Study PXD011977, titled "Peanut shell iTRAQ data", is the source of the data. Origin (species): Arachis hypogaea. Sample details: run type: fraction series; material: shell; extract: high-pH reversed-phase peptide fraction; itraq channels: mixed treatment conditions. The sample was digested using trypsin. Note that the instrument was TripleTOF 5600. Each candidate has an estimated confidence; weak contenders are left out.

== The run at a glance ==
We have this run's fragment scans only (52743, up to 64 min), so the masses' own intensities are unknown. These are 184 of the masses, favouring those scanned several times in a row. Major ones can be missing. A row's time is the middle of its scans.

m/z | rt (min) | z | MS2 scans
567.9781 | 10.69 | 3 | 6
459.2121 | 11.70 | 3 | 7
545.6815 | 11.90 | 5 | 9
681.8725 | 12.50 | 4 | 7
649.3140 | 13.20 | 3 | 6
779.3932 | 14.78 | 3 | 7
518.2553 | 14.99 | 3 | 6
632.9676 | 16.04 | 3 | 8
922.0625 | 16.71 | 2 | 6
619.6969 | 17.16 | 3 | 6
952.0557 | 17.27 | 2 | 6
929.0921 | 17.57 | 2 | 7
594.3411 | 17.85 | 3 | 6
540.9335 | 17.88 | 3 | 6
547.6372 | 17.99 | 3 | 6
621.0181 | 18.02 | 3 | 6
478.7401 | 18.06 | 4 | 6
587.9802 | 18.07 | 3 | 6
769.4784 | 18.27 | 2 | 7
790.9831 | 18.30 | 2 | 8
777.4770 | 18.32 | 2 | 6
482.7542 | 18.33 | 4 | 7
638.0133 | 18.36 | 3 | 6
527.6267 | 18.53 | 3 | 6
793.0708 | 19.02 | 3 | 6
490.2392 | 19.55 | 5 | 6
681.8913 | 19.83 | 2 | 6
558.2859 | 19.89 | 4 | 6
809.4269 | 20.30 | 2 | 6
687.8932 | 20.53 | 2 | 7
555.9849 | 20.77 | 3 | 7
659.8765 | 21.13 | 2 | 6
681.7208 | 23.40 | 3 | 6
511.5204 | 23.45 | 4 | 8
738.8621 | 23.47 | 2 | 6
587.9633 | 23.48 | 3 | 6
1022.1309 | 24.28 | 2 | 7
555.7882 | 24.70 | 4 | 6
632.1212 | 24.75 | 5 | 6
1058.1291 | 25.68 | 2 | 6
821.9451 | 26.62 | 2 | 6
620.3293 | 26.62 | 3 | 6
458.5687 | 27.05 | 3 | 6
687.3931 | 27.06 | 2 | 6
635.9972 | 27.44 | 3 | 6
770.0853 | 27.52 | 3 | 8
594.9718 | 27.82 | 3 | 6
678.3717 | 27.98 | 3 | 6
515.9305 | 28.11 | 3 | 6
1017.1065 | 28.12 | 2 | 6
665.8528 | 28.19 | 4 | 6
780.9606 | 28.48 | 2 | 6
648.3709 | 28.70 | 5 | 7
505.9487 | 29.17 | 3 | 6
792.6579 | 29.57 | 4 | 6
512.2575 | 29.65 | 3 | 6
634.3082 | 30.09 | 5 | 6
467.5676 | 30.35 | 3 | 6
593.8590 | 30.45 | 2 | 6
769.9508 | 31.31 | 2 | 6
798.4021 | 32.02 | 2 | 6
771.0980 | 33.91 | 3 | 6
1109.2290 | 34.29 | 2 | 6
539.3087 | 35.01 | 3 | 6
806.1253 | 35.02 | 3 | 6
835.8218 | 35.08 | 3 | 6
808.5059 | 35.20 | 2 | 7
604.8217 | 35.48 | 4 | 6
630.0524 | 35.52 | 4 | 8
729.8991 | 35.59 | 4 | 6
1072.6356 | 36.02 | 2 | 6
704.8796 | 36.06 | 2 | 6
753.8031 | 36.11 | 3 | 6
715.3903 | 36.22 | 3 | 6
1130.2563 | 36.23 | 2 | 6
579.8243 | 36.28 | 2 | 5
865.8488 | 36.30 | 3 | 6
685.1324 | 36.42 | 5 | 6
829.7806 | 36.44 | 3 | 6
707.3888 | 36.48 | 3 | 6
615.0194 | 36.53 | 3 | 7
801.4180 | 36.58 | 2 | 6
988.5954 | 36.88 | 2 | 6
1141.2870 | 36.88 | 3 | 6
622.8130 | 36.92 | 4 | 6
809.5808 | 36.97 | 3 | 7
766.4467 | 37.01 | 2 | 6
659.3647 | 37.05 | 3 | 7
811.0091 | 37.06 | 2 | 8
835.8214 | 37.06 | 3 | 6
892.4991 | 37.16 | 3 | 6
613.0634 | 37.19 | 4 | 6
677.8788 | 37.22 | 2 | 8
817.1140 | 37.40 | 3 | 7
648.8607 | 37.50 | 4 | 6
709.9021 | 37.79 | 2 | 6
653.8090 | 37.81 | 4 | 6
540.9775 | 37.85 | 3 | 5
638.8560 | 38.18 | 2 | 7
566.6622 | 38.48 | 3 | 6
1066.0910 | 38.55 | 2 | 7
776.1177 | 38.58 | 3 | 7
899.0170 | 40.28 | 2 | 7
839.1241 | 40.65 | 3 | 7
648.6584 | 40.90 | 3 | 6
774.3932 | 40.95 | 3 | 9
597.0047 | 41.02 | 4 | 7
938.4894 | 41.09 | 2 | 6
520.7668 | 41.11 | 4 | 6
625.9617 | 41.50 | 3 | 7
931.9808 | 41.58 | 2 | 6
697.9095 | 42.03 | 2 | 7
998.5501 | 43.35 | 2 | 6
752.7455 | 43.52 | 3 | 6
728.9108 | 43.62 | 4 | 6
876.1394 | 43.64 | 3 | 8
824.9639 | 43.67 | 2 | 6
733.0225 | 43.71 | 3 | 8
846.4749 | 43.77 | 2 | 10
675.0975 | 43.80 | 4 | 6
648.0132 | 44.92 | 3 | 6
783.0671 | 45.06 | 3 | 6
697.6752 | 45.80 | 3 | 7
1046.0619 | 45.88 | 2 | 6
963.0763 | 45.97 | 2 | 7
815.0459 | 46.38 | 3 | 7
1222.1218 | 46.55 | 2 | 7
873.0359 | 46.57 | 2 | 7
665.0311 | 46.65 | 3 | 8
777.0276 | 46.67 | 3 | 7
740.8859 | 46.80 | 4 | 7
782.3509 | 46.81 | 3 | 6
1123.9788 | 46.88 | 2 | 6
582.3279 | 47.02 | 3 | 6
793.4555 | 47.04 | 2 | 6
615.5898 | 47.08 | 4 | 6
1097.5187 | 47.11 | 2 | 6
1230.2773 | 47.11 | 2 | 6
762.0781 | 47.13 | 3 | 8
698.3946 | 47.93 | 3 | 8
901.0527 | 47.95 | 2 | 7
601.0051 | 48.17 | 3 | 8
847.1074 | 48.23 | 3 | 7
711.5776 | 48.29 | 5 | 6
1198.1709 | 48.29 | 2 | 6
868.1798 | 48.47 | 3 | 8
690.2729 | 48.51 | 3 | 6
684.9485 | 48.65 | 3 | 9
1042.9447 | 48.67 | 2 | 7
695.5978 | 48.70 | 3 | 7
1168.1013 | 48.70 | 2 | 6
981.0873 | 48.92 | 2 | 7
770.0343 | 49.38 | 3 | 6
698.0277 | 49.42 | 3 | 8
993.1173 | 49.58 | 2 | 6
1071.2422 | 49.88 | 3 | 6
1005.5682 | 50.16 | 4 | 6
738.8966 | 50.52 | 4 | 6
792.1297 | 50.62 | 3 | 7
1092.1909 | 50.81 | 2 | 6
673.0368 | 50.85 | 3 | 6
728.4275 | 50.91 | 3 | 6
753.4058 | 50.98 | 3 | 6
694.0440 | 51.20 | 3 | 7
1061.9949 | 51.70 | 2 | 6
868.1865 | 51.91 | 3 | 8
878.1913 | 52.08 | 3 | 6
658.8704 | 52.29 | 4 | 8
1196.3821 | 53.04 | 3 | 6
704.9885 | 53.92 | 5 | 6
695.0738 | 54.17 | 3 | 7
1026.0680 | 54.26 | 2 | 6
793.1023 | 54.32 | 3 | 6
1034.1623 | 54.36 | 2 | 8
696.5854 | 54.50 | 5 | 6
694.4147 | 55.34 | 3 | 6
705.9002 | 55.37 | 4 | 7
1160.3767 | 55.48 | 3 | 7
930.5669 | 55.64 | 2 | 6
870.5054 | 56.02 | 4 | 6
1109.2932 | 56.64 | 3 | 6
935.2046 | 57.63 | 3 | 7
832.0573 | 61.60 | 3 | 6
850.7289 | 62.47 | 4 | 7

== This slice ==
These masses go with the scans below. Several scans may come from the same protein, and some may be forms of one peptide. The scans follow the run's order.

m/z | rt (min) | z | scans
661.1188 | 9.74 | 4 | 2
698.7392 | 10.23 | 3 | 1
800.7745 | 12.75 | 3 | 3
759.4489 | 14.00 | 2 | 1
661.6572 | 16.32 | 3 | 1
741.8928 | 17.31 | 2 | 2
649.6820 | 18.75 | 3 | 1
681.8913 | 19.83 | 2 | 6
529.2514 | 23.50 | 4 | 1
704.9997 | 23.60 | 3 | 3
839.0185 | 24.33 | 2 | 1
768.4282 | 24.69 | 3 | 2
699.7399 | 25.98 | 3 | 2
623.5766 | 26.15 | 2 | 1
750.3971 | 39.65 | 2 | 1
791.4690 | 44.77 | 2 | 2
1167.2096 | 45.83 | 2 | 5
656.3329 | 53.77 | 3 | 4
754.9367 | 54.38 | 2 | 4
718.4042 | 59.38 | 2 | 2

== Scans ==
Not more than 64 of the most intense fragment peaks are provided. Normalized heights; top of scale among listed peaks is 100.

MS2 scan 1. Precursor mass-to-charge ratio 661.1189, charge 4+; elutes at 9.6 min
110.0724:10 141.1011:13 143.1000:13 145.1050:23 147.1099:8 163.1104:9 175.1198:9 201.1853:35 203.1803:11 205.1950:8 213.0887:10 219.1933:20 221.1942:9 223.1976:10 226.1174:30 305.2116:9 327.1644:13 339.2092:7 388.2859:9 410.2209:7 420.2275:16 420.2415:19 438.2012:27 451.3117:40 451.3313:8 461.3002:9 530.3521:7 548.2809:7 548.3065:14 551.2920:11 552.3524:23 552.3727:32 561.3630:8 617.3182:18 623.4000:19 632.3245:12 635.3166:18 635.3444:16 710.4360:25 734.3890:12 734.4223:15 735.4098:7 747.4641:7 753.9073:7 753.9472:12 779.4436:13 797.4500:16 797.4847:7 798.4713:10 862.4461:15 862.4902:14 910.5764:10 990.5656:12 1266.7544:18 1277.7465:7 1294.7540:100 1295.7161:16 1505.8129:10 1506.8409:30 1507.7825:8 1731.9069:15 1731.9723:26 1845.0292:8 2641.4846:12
Annotation: 451.3117 = y1 | 552.3727 = y2 | 623.4000 = y3 | 710.4360 = y4 | 420.2415 = b1 | 548.3065 = b2 | 734.3890 = b4 | 862.4461 = b5 | 1294.7540 = b6 | 1506.8409 = b8 | 753.9073 = b8 2+ | 1731.9723 = b10 | 1845.0292 = b11 | 779.4436 = y5-H2O | 617.3182 = b3-H2O | 1277.7465 = b6-NH3 | 1266.7544 = a6 | 2641.4846 = p | 747.4641 = int SVQK[iTRAQ8plex] | 305.2116 = whole tag
Shortlist:
  [iTRAQ8plex]-DQSVQK[iTRAQ8plex]PDPQLSSATK[iTRAQ8plex] 0.99
Source protein: Low-temperature-induced 65 kDa protein (Ahy_A09g042483, A0A445BG34)

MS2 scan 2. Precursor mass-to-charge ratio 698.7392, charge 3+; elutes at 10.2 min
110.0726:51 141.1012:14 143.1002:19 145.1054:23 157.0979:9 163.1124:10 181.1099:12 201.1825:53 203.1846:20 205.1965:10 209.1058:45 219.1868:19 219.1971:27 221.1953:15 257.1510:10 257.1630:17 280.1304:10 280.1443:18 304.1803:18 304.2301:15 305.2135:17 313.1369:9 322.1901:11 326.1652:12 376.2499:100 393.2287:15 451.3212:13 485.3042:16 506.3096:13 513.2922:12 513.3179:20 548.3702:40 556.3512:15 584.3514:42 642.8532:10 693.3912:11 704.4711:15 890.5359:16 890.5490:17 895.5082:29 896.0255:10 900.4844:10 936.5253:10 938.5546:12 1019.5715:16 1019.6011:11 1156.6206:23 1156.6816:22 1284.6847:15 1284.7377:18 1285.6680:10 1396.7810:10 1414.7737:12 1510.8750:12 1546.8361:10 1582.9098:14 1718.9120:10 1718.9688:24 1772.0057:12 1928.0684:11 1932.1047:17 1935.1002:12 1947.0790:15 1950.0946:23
Annotation: 451.3212 = y1 | 548.3702 = y2 | 704.4711 = y3 | 890.5490 = y4 | 1019.6011 = y5 | 642.8532 = y7 2+ | 1510.8750 = y9 | 1718.9688 = y11 | 376.2499 = b1 | 513.3179 = b2 | 257.1630 = b2 2+ | 584.3514 = b3 | 938.5546 = b6 | 1546.8361 = b10 | 485.3042 = a2 | 556.3512 = a3 | 110.0726 = immonium H | 305.2135 = whole tag
Shortlist:
  [iTRAQ8plex]-AHALIQHEWRPK[iTRAQ8plex] 0.99
Source protein: Mitochondrial outer membrane protein porin (Ahy_B10g105436, A0A444X7Z4)

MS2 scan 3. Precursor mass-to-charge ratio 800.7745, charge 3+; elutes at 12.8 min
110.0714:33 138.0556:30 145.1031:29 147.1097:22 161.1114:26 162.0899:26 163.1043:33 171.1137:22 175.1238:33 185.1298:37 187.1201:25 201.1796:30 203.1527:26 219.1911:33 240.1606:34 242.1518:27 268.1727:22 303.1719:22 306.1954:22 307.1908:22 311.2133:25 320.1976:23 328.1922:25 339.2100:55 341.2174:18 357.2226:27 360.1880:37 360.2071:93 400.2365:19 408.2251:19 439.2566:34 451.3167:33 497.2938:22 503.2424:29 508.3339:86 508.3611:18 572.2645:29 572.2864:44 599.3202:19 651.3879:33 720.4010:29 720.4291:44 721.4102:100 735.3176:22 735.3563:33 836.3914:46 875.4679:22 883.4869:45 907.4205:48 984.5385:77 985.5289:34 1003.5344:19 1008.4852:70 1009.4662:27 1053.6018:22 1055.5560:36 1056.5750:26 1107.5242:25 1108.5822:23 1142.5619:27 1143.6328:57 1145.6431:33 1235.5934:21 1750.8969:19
Annotation: 303.1719 = y2 | 572.2864 = y5 | 735.3563 = y6 | 836.3914 = y7 | 907.4205 = y8 | 1008.4852 = y9 | 1107.5242 = y10 | 1235.5934 = y11
Shortlist:
  [iTRAQ8plex]-NSK[iTRAQ8plex]NLQVTATYPDGQR 0.90
Source protein: Legume lectin domain-containing protein (Ahy_A09g041438, A0A445BCR7)

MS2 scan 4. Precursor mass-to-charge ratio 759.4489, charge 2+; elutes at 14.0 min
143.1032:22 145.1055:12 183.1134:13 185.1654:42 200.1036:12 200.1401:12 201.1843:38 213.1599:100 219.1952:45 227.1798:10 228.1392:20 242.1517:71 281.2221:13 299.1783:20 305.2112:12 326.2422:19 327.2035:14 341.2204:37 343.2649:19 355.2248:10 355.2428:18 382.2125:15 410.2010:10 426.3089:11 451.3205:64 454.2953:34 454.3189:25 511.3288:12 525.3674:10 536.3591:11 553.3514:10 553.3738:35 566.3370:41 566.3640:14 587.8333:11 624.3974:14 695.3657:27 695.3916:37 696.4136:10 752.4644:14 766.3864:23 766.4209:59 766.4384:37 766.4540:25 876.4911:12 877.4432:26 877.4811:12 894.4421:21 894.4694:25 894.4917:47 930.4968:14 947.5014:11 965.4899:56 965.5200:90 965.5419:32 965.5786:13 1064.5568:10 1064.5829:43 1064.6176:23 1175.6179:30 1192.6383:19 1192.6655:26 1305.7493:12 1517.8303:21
Annotation: 451.3205 = y1 | 566.3370 = y2 | 695.3916 = y3 | 766.4209 = y4 | 894.4917 = y5 | 965.5200 = y6 | 1064.5829 = y7 | 1192.6383 = y8 | 1305.7493 = y9 | 213.1599 = b2 | 326.2422 = b3 | 454.2953 = b4 | 553.3738 = b5 | 624.3974 = b6 | 752.4644 = b7 | 877.4432 = y5-NH3 | 947.5014 = y6-H2O | 1175.6179 = y8-NH3 | 587.8333 = y8-H2O 2+ | 185.1654 = a2 | 426.3089 = a4 | 200.1036 = int AQ | 341.2204 = int IQV | 305.2112 = whole tag
Shortlist:
  VLIQVAQAEDK[iTRAQ8plex] 0.99
Source protein: 20 kDa chaperonin, chloroplastic (Ahy_A03g010753, A0A445DND4)

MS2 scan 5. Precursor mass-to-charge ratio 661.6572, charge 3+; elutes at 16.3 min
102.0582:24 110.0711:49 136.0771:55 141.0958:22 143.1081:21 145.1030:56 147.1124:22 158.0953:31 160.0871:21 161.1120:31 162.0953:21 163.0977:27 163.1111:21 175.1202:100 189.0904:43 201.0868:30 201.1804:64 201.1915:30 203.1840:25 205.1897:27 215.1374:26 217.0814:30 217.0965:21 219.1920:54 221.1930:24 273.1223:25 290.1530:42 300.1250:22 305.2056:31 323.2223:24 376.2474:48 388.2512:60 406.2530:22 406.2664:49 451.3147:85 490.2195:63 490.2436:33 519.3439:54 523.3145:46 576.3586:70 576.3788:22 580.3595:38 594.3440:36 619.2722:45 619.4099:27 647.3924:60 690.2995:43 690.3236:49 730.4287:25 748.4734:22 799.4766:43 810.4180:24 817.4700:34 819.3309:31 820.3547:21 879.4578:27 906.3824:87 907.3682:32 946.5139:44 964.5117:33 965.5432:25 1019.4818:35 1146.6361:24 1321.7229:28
Annotation: 175.1202 = y1 | 490.2195 = y4 | 619.2722 = y5 | 690.2995 = y6 | 906.3824 = y8 | 1019.4818 = y9 | 406.2664 = b1 | 519.3439 = b2 | 576.3586 = b3 | 647.3924 = b4 | 964.5117 = b7 | 158.0953 = y1-NH3 | 273.1223 = y2-NH3 | 730.4287 = b5-H2O | 817.4700 = b6-H2O | 946.5139 = b7-H2O | 1146.6361 = b9-H2O | 619.4099 = a4
Shortlist:
  [iTRAQ8plex]-TIGATSEISEAEAEDR 0.99
Source protein: DUF7906 domain-containing protein (Ahy_A05g023431, A0A445D3H3)

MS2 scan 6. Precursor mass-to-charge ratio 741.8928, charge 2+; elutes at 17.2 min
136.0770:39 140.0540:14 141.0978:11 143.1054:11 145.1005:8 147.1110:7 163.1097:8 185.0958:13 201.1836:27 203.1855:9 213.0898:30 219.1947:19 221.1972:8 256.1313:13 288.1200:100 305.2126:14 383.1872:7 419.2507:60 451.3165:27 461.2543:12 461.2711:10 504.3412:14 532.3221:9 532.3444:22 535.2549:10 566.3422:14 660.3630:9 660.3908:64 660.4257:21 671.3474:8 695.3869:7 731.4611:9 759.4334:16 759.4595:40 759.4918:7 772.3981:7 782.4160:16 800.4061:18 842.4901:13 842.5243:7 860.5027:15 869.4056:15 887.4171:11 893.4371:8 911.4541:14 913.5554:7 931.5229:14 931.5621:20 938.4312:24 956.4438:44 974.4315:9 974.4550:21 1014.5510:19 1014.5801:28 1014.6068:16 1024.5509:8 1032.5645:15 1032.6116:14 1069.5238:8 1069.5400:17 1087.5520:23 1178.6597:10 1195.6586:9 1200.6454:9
Annotation: 288.1200 = y3 | 419.2507 = b1 | 532.3444 = b2 | 660.3908 = b3 | 759.4595 = b4 | 860.5027 = b5 | 931.5621 = b6 | 1032.6116 = b7 | 1195.6586 = b8 | 842.4901 = b5-H2O | 913.5554 = b6-H2O | 1014.5801 = b7-H2O | 504.3412 = a2 | 136.0770 = immonium Y | 305.2126 = whole tag
Shortlist:
  [iTRAQ8plex]-NLQVTATYPDG 0.99
Source protein: Legume lectin domain-containing protein (Ahy_A09g041438, A0A445BCR7)

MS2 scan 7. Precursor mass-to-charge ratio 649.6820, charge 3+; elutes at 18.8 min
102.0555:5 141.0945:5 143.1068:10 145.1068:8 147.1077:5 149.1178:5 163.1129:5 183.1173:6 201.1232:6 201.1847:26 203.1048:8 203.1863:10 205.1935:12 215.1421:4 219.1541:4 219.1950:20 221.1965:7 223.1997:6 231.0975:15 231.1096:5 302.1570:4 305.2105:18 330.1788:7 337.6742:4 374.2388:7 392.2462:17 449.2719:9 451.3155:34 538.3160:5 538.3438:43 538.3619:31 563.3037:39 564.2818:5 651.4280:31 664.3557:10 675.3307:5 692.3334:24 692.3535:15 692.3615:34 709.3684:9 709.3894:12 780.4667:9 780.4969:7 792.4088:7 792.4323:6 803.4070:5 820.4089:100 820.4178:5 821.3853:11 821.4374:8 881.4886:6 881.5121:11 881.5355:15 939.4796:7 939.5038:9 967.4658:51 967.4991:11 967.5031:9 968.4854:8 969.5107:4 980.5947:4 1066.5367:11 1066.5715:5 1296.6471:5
Annotation: 451.3155 = y1 | 538.3438 = y2 | 651.4280 = y3 | 780.4667 = y4 | 881.5355 = y5 | 980.5947 = y6 | 392.2462 = b1 | 449.2719 = b2 | 563.3037 = b3 | 692.3535 = b4 | 820.4089 = b5 | 967.4658 = b6 | 1066.5367 = b7 | 1296.6471 = b9 | 675.3307 = b4-NH3 | 664.3557 = a4 | 792.4088 = a5 | 939.4796 = a6 | 201.1232 = int VT | 231.0975 = int TE | 102.0555 = immonium E | 305.2105 = whole tag
Shortlist:
  [iTRAQ8plex]-SGNEQFVTELSK[iTRAQ8plex] 0.99
Source protein: Dolichyl-diphosphooligosaccharide--protein glycosyltransferase 48 kDa subunit (Ahy_B03g068147, A0A445A8R7)

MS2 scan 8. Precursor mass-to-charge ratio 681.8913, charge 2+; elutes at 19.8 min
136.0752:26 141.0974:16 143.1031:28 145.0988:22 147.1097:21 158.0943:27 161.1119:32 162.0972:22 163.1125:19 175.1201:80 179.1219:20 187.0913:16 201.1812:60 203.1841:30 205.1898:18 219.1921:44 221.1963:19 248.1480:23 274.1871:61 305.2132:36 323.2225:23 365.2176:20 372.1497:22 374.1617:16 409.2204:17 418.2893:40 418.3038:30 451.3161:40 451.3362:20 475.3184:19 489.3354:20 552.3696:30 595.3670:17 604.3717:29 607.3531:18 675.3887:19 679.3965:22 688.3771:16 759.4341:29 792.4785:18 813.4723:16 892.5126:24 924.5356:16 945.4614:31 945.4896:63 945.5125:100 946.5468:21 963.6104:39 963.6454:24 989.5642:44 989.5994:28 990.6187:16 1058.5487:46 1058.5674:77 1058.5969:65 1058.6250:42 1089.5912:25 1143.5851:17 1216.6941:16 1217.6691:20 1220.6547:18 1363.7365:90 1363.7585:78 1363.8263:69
Annotation: 175.1201 = y1 | 274.1871 = y2 | 759.4341 = y7 | 945.4896 = y9 | 418.3038 = b1 | 475.3184 = b2 | 604.3717 = b3 | 675.3887 = b4 | 1089.5912 = b8 | 158.0943 = y1-NH3 | 305.2132 = whole tag
Shortlist:
  [iTRAQ8plex]-IGEATALEVR 0.99
Source protein: Beta-glucosidase (Ahy_A10g047128, A0A445B1N9)

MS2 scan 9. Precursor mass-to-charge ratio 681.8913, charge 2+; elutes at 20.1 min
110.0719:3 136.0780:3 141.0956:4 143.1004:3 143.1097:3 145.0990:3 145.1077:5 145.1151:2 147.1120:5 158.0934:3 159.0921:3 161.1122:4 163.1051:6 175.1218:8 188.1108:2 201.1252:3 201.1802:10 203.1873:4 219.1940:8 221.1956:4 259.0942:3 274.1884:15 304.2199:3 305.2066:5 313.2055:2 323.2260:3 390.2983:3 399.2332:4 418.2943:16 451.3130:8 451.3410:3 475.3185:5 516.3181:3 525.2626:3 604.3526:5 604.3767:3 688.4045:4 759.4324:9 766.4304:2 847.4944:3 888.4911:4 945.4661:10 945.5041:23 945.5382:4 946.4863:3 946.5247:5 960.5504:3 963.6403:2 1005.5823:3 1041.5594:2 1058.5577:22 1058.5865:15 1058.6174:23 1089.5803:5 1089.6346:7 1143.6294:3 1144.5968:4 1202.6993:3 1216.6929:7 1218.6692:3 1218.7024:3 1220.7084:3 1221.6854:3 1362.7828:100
The same precursor as scan 8 and at about the same time. The peaks in common include scan 8's b1, b2, y1, y2, y7 and y9.
Annotation: 175.1218 = y1 | 274.1884 = y2 | 516.3181 = y4 | 688.4045 = y6 | 759.4324 = y7 | 888.4911 = y8 | 945.5041 = y9 | 418.2943 = b1 | 475.3185 = b2 | 604.3526 = b3 | 847.4944 = b6 | 960.5504 = b7 | 158.0934 = y1-NH3 | 390.2983 = a1
Shortlist:
  [iTRAQ8plex]-IGEATALEVR 0.99
Source protein: Beta-glucosidase (Ahy_A10g047128, A0A445B1N9)

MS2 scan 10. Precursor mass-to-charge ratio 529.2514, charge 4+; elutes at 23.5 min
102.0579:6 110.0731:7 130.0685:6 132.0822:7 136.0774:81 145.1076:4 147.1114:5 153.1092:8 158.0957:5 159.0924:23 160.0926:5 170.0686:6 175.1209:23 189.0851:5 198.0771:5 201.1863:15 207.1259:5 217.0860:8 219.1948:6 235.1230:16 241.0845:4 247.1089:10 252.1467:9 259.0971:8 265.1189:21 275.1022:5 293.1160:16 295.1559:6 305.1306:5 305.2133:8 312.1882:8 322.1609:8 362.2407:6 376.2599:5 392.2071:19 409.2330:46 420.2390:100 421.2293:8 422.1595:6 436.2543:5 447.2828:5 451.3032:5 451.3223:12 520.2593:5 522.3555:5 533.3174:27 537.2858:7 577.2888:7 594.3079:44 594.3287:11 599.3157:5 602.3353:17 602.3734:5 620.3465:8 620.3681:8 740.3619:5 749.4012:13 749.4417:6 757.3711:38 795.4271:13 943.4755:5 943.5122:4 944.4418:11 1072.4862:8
Annotation: 175.1209 = y1 | 409.2330 = y3 | 537.2858 = y4 | 594.3079 = y5 | 757.3711 = y6 | 1072.4862 = y8 | 420.2390 = b1 | 533.3174 = b2 | 620.3465 = b3 | 749.4012 = b4 | 295.1559 = y2-NH3 | 392.2071 = y3-NH3 | 520.2593 = y4-NH3 | 577.2888 = y5-NH3 | 740.3619 = y6-NH3 | 602.3353 = b3-H2O | 110.0731 = immonium H | 136.0774 = immonium Y | 159.0924 = immonium W | 305.2133 = whole tag
Shortlist:
  [iTRAQ8plex]-DISEYEEWYGQPHR picked at isotope +1 0.99
Source protein: Semialdehyde dehydrogenase NAD-binding domain-containing protein (Ahy_A10g049498, A0A445B796)

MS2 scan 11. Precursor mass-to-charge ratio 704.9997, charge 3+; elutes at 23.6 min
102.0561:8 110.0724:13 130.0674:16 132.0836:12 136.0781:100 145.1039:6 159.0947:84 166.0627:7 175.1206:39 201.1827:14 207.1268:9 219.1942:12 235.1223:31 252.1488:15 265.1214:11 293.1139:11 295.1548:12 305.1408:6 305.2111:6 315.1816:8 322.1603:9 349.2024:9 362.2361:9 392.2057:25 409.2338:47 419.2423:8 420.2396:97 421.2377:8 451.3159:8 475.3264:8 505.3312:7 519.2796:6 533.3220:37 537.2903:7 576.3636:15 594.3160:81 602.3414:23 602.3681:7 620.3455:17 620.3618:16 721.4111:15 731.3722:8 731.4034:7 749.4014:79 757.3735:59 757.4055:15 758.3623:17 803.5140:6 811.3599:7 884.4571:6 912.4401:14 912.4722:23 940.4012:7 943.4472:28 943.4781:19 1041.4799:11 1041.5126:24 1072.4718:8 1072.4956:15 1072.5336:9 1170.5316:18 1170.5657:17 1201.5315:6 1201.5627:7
Annotation: 175.1206 = y1 | 409.2338 = y3 | 537.2903 = y4 | 594.3160 = y5 | 757.3735 = y6 | 943.4472 = y7 | 1072.4956 = y8 | 1201.5315 = y9 | 420.2396 = b1 | 533.3220 = b2 | 620.3618 = b3 | 749.4014 = b4 | 912.4722 = b5 | 1041.5126 = b6 | 1170.5316 = b7 | 295.1548 = y2-NH3 | 392.2057 = y3-NH3 | 519.2796 = y4-H2O | 602.3414 = b3-H2O | 505.3312 = a2 | 265.1214 = int EY-CO | 293.1139 = int EY | 102.0561 = immonium E | 110.0724 = immonium H | 136.0781 = immonium Y | 159.0947 = immonium W | 305.2111 = whole tag
Shortlist:
  [iTRAQ8plex]-DISEYEEWYGQPHR 0.99
Source protein: Semialdehyde dehydrogenase NAD-binding domain-containing protein (Ahy_A10g049498, A0A445B796)

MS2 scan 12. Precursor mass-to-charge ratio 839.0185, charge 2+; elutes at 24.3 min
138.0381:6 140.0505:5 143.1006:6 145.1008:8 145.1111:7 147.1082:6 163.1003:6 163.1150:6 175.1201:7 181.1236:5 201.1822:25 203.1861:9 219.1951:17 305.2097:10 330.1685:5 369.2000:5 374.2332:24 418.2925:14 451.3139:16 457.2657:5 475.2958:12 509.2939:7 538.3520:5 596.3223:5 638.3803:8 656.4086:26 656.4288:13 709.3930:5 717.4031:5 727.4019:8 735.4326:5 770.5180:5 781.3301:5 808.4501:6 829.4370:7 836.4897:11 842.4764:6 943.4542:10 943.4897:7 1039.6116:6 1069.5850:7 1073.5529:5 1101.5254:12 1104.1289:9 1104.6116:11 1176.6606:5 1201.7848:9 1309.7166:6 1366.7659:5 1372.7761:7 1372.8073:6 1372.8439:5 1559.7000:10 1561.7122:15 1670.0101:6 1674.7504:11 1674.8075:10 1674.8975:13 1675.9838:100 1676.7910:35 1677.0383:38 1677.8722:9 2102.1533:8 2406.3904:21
Annotation: 451.3139 = y1 | 538.3520 = y2 | 1039.6116 = y7 | 418.2925 = b1 | 638.3803 = b3 | 808.4501 = b5-H2O | 305.2097 = whole tag
Shortlist:
  [iTRAQ8plex]-LGYTSLSLSK[iTRAQ8plex] 0.90
Source protein: Dolichyl-diphosphooligosaccharide--protein glycosyltransferase 48 kDa subunit (Ahy_B03g068147, A0A445A8R7)

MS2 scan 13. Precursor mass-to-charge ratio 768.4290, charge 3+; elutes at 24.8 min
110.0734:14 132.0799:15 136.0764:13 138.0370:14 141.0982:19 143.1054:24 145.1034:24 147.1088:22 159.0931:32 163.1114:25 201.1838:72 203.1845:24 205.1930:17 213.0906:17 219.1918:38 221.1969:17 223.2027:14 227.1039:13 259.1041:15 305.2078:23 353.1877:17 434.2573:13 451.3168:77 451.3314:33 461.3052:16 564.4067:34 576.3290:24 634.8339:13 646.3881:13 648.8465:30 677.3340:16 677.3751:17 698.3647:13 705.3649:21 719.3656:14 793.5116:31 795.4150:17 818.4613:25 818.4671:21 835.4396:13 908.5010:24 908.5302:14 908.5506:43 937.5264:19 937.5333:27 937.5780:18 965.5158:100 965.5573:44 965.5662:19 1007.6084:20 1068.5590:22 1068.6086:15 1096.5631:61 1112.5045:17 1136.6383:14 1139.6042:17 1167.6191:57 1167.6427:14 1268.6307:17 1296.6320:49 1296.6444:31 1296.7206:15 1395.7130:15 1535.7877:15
Annotation: 451.3168 = y1 | 564.4067 = y2 | 793.5116 = y4 | 908.5302 = y5 | 1007.6084 = y6 | 1136.6383 = y7 | 461.3052 = b1 | 818.4671 = b4 | 1096.5631 = b6 | 1167.6191 = b7 | 1296.6444 = b8 | 1395.7130 = b9 | 698.3647 = b9 2+ | 677.3751 = a3
Shortlist:
  [iTRAQ8plex]-RDELFMAEVN[Deamidated]TQLK[iTRAQ8plex] 0.90
Source protein: Mitochondrial outer membrane protein porin (Ahy_B10g105436, A0A444X7Z4)

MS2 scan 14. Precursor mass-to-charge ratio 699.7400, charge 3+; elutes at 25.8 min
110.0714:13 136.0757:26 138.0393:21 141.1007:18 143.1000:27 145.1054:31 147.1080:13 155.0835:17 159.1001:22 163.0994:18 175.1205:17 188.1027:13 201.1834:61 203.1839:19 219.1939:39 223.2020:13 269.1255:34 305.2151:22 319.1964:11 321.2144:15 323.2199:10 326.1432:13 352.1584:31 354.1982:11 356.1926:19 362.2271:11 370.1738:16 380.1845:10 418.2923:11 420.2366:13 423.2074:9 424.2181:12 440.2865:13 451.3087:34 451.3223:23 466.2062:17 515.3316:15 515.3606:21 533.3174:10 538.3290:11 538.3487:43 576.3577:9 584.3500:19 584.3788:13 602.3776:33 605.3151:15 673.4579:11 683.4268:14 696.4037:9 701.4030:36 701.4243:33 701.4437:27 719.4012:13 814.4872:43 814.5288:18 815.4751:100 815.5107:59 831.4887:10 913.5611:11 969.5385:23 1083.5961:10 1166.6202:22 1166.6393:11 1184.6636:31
Annotation: 451.3223 = y1 | 538.3487 = y2 | 701.4030 = y3 | 814.4872 = y4 | 913.5611 = y5 | 602.3776 = b3 | 701.4437 = b4 | 815.4751 = b5 | 1083.5961 = b8 | 1184.6636 = b9 | 584.3788 = b3-H2O | 683.4268 = b4-H2O | 1166.6393 = b9-H2O | 136.0757 = immonium Y
Shortlist:
  [iTRAQ8plex]-PLSVNPGNTVLYSK[iTRAQ8plex] 0.98
Source protein: 20 kDa chaperonin, chloroplastic (Ahy_A03g010753, A0A445DND4)

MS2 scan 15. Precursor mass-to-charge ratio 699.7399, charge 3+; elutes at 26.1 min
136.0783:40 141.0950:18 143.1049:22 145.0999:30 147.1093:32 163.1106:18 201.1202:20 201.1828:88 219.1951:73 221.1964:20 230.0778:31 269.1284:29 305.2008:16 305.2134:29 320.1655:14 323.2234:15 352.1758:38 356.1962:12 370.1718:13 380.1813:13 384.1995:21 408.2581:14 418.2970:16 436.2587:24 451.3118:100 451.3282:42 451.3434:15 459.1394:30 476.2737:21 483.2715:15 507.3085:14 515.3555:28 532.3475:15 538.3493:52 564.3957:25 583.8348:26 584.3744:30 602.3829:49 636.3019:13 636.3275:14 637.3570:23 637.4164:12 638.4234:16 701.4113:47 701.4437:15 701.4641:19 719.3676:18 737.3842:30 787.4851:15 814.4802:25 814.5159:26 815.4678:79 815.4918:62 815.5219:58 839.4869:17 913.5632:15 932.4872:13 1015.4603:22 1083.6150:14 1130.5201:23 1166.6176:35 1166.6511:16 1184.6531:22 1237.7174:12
The same precursor as scan 14 and at about the same time. Recurring here: that scan's b4, b5, b8, b9, y1, y2, y3 and y5.
Annotation: 451.3118 = y1 | 538.3493 = y2 | 701.4113 = y3 | 913.5632 = y5 | 515.3555 = b2 | 602.3829 = b3 | 701.4437 = b4 | 815.4918 = b5 | 1083.6150 = b8 | 1184.6531 = b9 | 839.4869 = y13-H2O 2+ | 584.3744 = b3-H2O | 1166.6511 = b9-H2O | 370.1718 = int PGNT | 136.0783 = immonium Y | 305.2134 = whole tag
Shortlist:
  [iTRAQ8plex]-PLSVNPGNTVLYSK[iTRAQ8plex] 0.99
Source protein: 20 kDa chaperonin, chloroplastic (Ahy_A03g010753, A0A445DND4)

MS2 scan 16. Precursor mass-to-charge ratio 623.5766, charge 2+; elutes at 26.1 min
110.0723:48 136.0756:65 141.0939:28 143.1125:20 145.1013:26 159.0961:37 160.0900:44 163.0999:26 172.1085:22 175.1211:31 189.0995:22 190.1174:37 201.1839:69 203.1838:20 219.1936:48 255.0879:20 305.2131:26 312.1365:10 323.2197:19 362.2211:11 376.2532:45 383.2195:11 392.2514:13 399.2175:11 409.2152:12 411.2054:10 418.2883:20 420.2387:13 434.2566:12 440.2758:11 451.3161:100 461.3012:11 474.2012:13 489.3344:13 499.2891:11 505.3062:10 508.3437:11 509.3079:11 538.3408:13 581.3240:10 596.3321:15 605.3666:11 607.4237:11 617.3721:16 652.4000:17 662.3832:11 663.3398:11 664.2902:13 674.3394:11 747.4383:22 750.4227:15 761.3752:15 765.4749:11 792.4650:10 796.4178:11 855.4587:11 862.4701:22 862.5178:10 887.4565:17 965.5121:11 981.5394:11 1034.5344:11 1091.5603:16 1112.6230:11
Annotation: none
Shortlist: not identified

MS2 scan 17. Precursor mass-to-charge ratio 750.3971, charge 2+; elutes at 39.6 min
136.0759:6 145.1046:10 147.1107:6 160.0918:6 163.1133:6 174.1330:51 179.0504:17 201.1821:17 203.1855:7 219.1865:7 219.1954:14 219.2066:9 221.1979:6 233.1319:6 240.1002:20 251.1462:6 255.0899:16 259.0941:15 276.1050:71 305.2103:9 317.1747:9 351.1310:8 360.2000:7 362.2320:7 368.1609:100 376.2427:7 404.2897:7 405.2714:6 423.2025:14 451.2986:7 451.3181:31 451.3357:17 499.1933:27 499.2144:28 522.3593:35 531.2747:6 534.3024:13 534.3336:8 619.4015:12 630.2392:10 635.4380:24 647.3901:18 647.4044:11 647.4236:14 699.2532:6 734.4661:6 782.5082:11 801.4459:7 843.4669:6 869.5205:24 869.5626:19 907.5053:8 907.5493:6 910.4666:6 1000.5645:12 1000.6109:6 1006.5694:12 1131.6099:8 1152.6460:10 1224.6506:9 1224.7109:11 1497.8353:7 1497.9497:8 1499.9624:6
Annotation: 179.0504 = y1 | 276.1050 = y2 | 376.2427 = b1 | 647.4044 = b4 | 907.5053 = b6 | 1006.5694 = b7 | 1224.7109 = b9 | 136.0759 = immonium Y
Shortlist:
  [iTRAQ8plex]-ATGIPYVFAPC[Carbamidomethyl] 0.98
Source protein: Beta-glucosidase (Ahy_A10g047128, A0A445B1N9)

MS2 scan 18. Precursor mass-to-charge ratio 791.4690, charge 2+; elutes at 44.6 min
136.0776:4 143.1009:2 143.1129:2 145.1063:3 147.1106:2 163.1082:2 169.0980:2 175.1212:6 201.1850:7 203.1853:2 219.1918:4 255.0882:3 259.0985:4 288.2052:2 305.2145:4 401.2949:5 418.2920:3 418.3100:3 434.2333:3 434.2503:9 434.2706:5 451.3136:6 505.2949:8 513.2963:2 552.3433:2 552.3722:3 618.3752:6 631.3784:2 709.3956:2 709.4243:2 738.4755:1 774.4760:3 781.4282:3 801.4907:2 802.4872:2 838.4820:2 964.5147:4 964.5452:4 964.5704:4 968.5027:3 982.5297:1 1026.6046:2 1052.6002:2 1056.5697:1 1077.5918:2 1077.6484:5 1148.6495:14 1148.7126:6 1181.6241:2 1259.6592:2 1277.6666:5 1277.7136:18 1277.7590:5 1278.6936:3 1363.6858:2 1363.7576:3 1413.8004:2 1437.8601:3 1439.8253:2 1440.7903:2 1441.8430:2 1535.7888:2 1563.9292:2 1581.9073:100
Annotation: 175.1212 = y1 | 288.2052 = y2 | 401.2949 = y3 | 631.3784 = y5 | 801.4907 = y7 | 964.5452 = y8 | 1077.6484 = y9 | 1148.6495 = y10 | 434.2503 = b1 | 505.2949 = b2 | 618.3752 = b3 | 781.4282 = b4 | 1052.6002 = b7 | 1181.6241 = b8 | 513.2963 = y4-NH3 | 136.0776 = immonium Y | 305.2145 = whole tag
Shortlist:
  [iTRAQ8plex]-EAIYGLTEILR 0.99
Source protein: Semialdehyde dehydrogenase NAD-binding domain-containing protein (Ahy_A10g049498, A0A445B796)

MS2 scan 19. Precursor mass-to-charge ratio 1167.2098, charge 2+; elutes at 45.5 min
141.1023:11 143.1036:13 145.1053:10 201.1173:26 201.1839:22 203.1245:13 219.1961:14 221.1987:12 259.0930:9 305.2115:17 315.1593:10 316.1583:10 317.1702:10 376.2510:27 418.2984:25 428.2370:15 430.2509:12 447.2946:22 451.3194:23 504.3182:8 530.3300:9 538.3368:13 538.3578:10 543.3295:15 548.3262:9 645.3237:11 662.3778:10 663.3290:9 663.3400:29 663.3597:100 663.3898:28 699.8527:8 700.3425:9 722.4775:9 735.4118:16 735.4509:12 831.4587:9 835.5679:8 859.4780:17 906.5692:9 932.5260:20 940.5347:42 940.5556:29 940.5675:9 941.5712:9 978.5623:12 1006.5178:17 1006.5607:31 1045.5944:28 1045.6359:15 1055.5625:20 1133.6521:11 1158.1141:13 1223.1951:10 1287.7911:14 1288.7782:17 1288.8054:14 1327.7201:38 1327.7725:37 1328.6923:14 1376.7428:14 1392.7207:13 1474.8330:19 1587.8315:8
Annotation: 451.3194 = y1 | 538.3578 = y2 | 722.4775 = y4 | 835.5679 = y5 | 1288.7782 = y9 | 418.2984 = b1 | 932.5260 = b6 | 1045.6359 = b7
Shortlist:
  [iTRAQ8plex]-ILQSEGIPENILALSK[iTRAQ8plex] 0.90
Source protein: DUF7906 domain-containing protein (Ahy_A05g023431, A0A445D3H3)

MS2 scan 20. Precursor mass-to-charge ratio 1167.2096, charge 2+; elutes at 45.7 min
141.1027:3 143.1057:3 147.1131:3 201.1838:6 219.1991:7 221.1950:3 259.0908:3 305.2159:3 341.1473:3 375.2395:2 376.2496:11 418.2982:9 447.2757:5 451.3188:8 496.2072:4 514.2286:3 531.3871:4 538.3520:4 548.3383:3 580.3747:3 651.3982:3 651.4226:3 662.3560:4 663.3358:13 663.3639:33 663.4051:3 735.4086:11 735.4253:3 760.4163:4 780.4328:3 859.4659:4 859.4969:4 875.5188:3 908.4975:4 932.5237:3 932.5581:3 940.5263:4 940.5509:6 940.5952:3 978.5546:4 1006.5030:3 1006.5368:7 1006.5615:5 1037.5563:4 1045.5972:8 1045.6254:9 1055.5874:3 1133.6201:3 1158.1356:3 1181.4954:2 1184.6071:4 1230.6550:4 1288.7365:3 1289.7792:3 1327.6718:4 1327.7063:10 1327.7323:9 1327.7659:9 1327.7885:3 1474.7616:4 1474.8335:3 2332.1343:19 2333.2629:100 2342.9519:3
Same precursor as scan 19 and at about the same time. Recurring here: that scan's b1, b7, y1 and y2.
Annotation: 451.3188 = y1 | 538.3520 = y2 | 418.2982 = b1 | 531.3871 = b2 | 875.5188 = b5 | 1045.6254 = b7 | 305.2159 = whole tag
Shortlist:
  [iTRAQ8plex]-ILQSEGIPENILALSK[iTRAQ8plex] 0.90
Source protein: DUF7906 domain-containing protein (Ahy_A05g023431, A0A445D3H3)

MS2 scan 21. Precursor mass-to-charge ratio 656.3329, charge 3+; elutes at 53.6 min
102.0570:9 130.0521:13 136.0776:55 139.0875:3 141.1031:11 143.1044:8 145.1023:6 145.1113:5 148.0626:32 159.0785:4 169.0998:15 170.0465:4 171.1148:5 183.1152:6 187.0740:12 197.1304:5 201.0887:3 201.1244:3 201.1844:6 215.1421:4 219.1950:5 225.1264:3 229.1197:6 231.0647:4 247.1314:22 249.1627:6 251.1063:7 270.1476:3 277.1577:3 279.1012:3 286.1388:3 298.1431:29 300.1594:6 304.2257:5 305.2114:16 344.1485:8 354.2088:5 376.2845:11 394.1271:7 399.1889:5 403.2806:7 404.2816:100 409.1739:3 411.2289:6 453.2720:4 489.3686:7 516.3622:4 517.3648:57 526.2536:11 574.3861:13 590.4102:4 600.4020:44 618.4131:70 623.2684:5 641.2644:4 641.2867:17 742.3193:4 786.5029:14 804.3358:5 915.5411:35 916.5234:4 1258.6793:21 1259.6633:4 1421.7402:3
Annotation: 148.0626 = y1 | 247.1314 = y2 | 404.2816 = b1 | 517.3648 = b2 | 618.4131 = b3 | 786.5029 = b5 | 915.5411 = b6 | 1258.6793 = b9 | 1421.7402 = b10 | 130.0521 = y1-H2O | 229.1197 = y2-H2O | 600.4020 = b3-H2O | 376.2845 = a1 | 489.3686 = a2 | 590.4102 = a3 | 171.1148 = int LG | 201.0887 = int AE | 286.1388 = int GEV | 394.1271 = int DDY | 399.1889 = int TPAE | 526.2536 = int PAEID | 136.0776 = immonium Y | 305.2114 = whole tag
Shortlist:
  [iTRAQ8plex]-VLTPAEIDDYLGEVE 0.99
Source protein: Proteasome alpha-type subunits domain-containing protein (Ahy_A07g036828, A0A445CH21)

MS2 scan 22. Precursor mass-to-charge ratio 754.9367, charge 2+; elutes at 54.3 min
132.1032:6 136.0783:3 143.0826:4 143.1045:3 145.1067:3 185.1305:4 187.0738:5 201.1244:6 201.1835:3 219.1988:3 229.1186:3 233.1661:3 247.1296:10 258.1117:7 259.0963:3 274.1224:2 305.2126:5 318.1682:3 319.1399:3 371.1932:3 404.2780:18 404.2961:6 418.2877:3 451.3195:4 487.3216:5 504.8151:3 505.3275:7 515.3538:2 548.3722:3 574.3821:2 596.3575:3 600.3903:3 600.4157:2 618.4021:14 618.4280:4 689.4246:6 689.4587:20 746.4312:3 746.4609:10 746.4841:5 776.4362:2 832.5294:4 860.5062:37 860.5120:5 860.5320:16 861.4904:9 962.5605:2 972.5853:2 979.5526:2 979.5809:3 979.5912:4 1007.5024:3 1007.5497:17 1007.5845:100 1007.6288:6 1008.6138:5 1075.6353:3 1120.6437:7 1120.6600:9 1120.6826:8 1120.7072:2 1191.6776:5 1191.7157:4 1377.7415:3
Annotation: 132.1032 = y1 | 247.1296 = y2 | 318.1682 = y3 | 404.2780 = b1 | 505.3275 = b2 | 618.4021 = b3 | 689.4587 = b4 | 746.4609 = b5 | 860.5120 = b6 | 1007.5845 = b7 | 1120.6600 = b8 | 1191.7157 = b9 | 1377.7415 = b11 | 229.1186 = y2-H2O | 371.1932 = y4-H2O | 487.3216 = b2-H2O | 600.3903 = b3-H2O | 979.5809 = a7 | 746.4312 = p-NH3 2+ | 143.0826 = int AA | 319.1399 = int GNF | 305.2126 = whole tag
Shortlist:
  [iTRAQ8plex]-VTLAGNFLAADI 0.99
Source protein: Anamorsin homolog (Ahy_A03g016483, A0A445E3L1)

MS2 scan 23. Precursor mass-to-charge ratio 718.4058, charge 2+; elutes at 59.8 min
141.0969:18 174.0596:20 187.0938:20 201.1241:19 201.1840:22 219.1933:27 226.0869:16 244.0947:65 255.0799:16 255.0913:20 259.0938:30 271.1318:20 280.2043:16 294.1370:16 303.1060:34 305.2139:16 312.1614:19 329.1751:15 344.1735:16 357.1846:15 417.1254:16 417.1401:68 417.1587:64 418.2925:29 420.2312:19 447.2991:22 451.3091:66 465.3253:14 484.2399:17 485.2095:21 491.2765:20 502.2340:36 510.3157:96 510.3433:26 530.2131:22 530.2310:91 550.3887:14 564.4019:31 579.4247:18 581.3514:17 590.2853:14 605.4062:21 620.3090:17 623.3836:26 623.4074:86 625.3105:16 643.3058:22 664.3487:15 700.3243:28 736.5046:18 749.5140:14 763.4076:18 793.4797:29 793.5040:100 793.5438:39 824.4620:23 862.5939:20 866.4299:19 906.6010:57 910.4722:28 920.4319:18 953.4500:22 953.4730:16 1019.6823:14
Annotation: 451.3091 = y1 | 793.5040 = y4 | 906.6010 = y5 | 1019.6823 = y6 | 510.3433 = y6 2+ | 174.0596 = b1 | 303.1060 = b2 | 417.1401 = b3 | 530.2310 = b4 | 643.3058 = b5 | 623.3836 = y8-NH3 2+ | 625.3105 = b5-H2O | 502.2340 = a4
Shortlist:
  [Acetyl]-MENLLVSRK[iTRAQ8plex] 0.98
Source protein: Uncharacterized protein (DS421_19g658720, A0A6B9V9I6)

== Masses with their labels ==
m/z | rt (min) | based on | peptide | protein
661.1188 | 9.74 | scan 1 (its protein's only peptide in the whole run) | [iTRAQ8plex]-DQSVQK[iTRAQ8plex]PDPQLSSATK[iTRAQ8plex] | Low-temperature-induced 65 kDa protein (A0A445BG34) (rests on one peptide)
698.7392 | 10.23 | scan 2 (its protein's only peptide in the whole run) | [iTRAQ8plex]-AHALIQHEWRPK[iTRAQ8plex] | Mitochondrial outer membrane protein porin (A0A444X7Z4) (rests on one peptide)
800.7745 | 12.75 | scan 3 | [iTRAQ8plex]-NSK[iTRAQ8plex]NLQVTATYPDGQR | Legume lectin domain-containing protein (A0A445BCR7)
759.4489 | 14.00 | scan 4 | VLIQVAQAEDK[iTRAQ8plex] | 20 kDa chaperonin, chloroplastic (A0A445DND4)
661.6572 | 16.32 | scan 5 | [iTRAQ8plex]-TIGATSEISEAEAEDR | DUF7906 domain-containing protein (A0A445D3H3)
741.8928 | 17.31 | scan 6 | [iTRAQ8plex]-NLQVTATYPDG | Legume lectin domain-containing protein (A0A445BCR7)
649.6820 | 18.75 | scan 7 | [iTRAQ8plex]-SGNEQFVTELSK[iTRAQ8plex] | Dolichyl-diphosphooligosaccharide--protein glycosyltransferase 48 kDa subunit (A0A445A8R7)
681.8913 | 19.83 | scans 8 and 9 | [iTRAQ8plex]-IGEATALEVR | Beta-glucosidase (A0A445B1N9)
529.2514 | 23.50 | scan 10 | [iTRAQ8plex]-DISEYEEWYGQPHR picked at isotope +1 | Semialdehyde dehydrogenase NAD-binding domain-containing protein (A0A445B796)
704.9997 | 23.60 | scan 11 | [iTRAQ8plex]-DISEYEEWYGQPHR | Semialdehyde dehydrogenase NAD-binding domain-containing protein (A0A445B796)
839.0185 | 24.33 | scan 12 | [iTRAQ8plex]-LGYTSLSLSK[iTRAQ8plex] | Dolichyl-diphosphooligosaccharide--protein glycosyltransferase 48 kDa subunit (A0A445A8R7)
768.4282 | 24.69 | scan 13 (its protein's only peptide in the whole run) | [iTRAQ8plex]-RDELFMAEVN[Deamidated]TQLK[iTRAQ8plex] | Mitochondrial outer membrane protein porin (A0A444X7Z4) (rests on one peptide)
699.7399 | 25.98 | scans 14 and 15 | [iTRAQ8plex]-PLSVNPGNTVLYSK[iTRAQ8plex] | 20 kDa chaperonin, chloroplastic (A0A445DND4)
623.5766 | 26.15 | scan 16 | not assigned | -
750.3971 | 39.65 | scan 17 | [iTRAQ8plex]-ATGIPYVFAPC[Carbamidomethyl] | Beta-glucosidase (A0A445B1N9)
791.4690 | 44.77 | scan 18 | [iTRAQ8plex]-EAIYGLTEILR | Semialdehyde dehydrogenase NAD-binding domain-containing protein (A0A445B796)
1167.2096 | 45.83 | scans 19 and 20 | [iTRAQ8plex]-ILQSEGIPENILALSK[iTRAQ8plex] | DUF7906 domain-containing protein (A0A445D3H3)
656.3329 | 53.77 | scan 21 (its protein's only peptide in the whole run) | [iTRAQ8plex]-VLTPAEIDDYLGEVE | Proteasome alpha-type subunits domain-containing protein (A0A445CH21) (rests on one peptide)
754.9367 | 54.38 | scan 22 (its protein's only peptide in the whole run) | [iTRAQ8plex]-VTLAGNFLAADI | Anamorsin homolog (A0A445E3L1) (rests on one peptide)
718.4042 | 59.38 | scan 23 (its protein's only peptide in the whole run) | [Acetyl]-MENLLVSRK[iTRAQ8plex] | Uncharacterized protein (A0A6B9V9I6) (rests on one peptide)

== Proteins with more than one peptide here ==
- Scans 2 and 13: 2 peptides of Mitochondrial outer membrane protein porin (Ahy_B10g105436, A0A444X7Z4). These scans cover residues 48-61 and 302-313 of its 341 residues.
- Scans 3 and 6: 2 peptides of Legume lectin domain-containing protein (Ahy_A09g041438, A0A445BCR7). These scans cover residues 208-223 of its 281 residues.
- Scans 4, 14 and 15: 2 peptides of 20 kDa chaperonin, chloroplastic (Ahy_A03g010753, A0A445DND4). These scans cover residues 1106-1116 and 1152-1165 of its 1192 residues.
- Scans 5, 19 and 20: 2 peptides of DUF7906 domain-containing protein (Ahy_A05g023431, A0A445D3H3). These scans cover residues 303-318 and 448-463 of its 1003 residues.
- Scans 7 and 12: 2 peptides of Dolichyl-diphosphooligosaccharide--protein glycosyltransferase 48 kDa subunit (Ahy_B03g068147, A0A445A8R7). These scans cover residues 269-280 and 381-390 of its 434 residues.
- Scans 8, 9 and 17: 2 peptides of Beta-glucosidase (Ahy_A10g047128, A0A445B1N9). These scans cover residues 132-152 of its 1867 residues.
- Scans 10, 11 and 18: 2 peptides of Semialdehyde dehydrogenase NAD-binding domain-containing protein (Ahy_A10g049498, A0A445B796). These scans cover residues 143-156 and 163-173 of its 411 residues.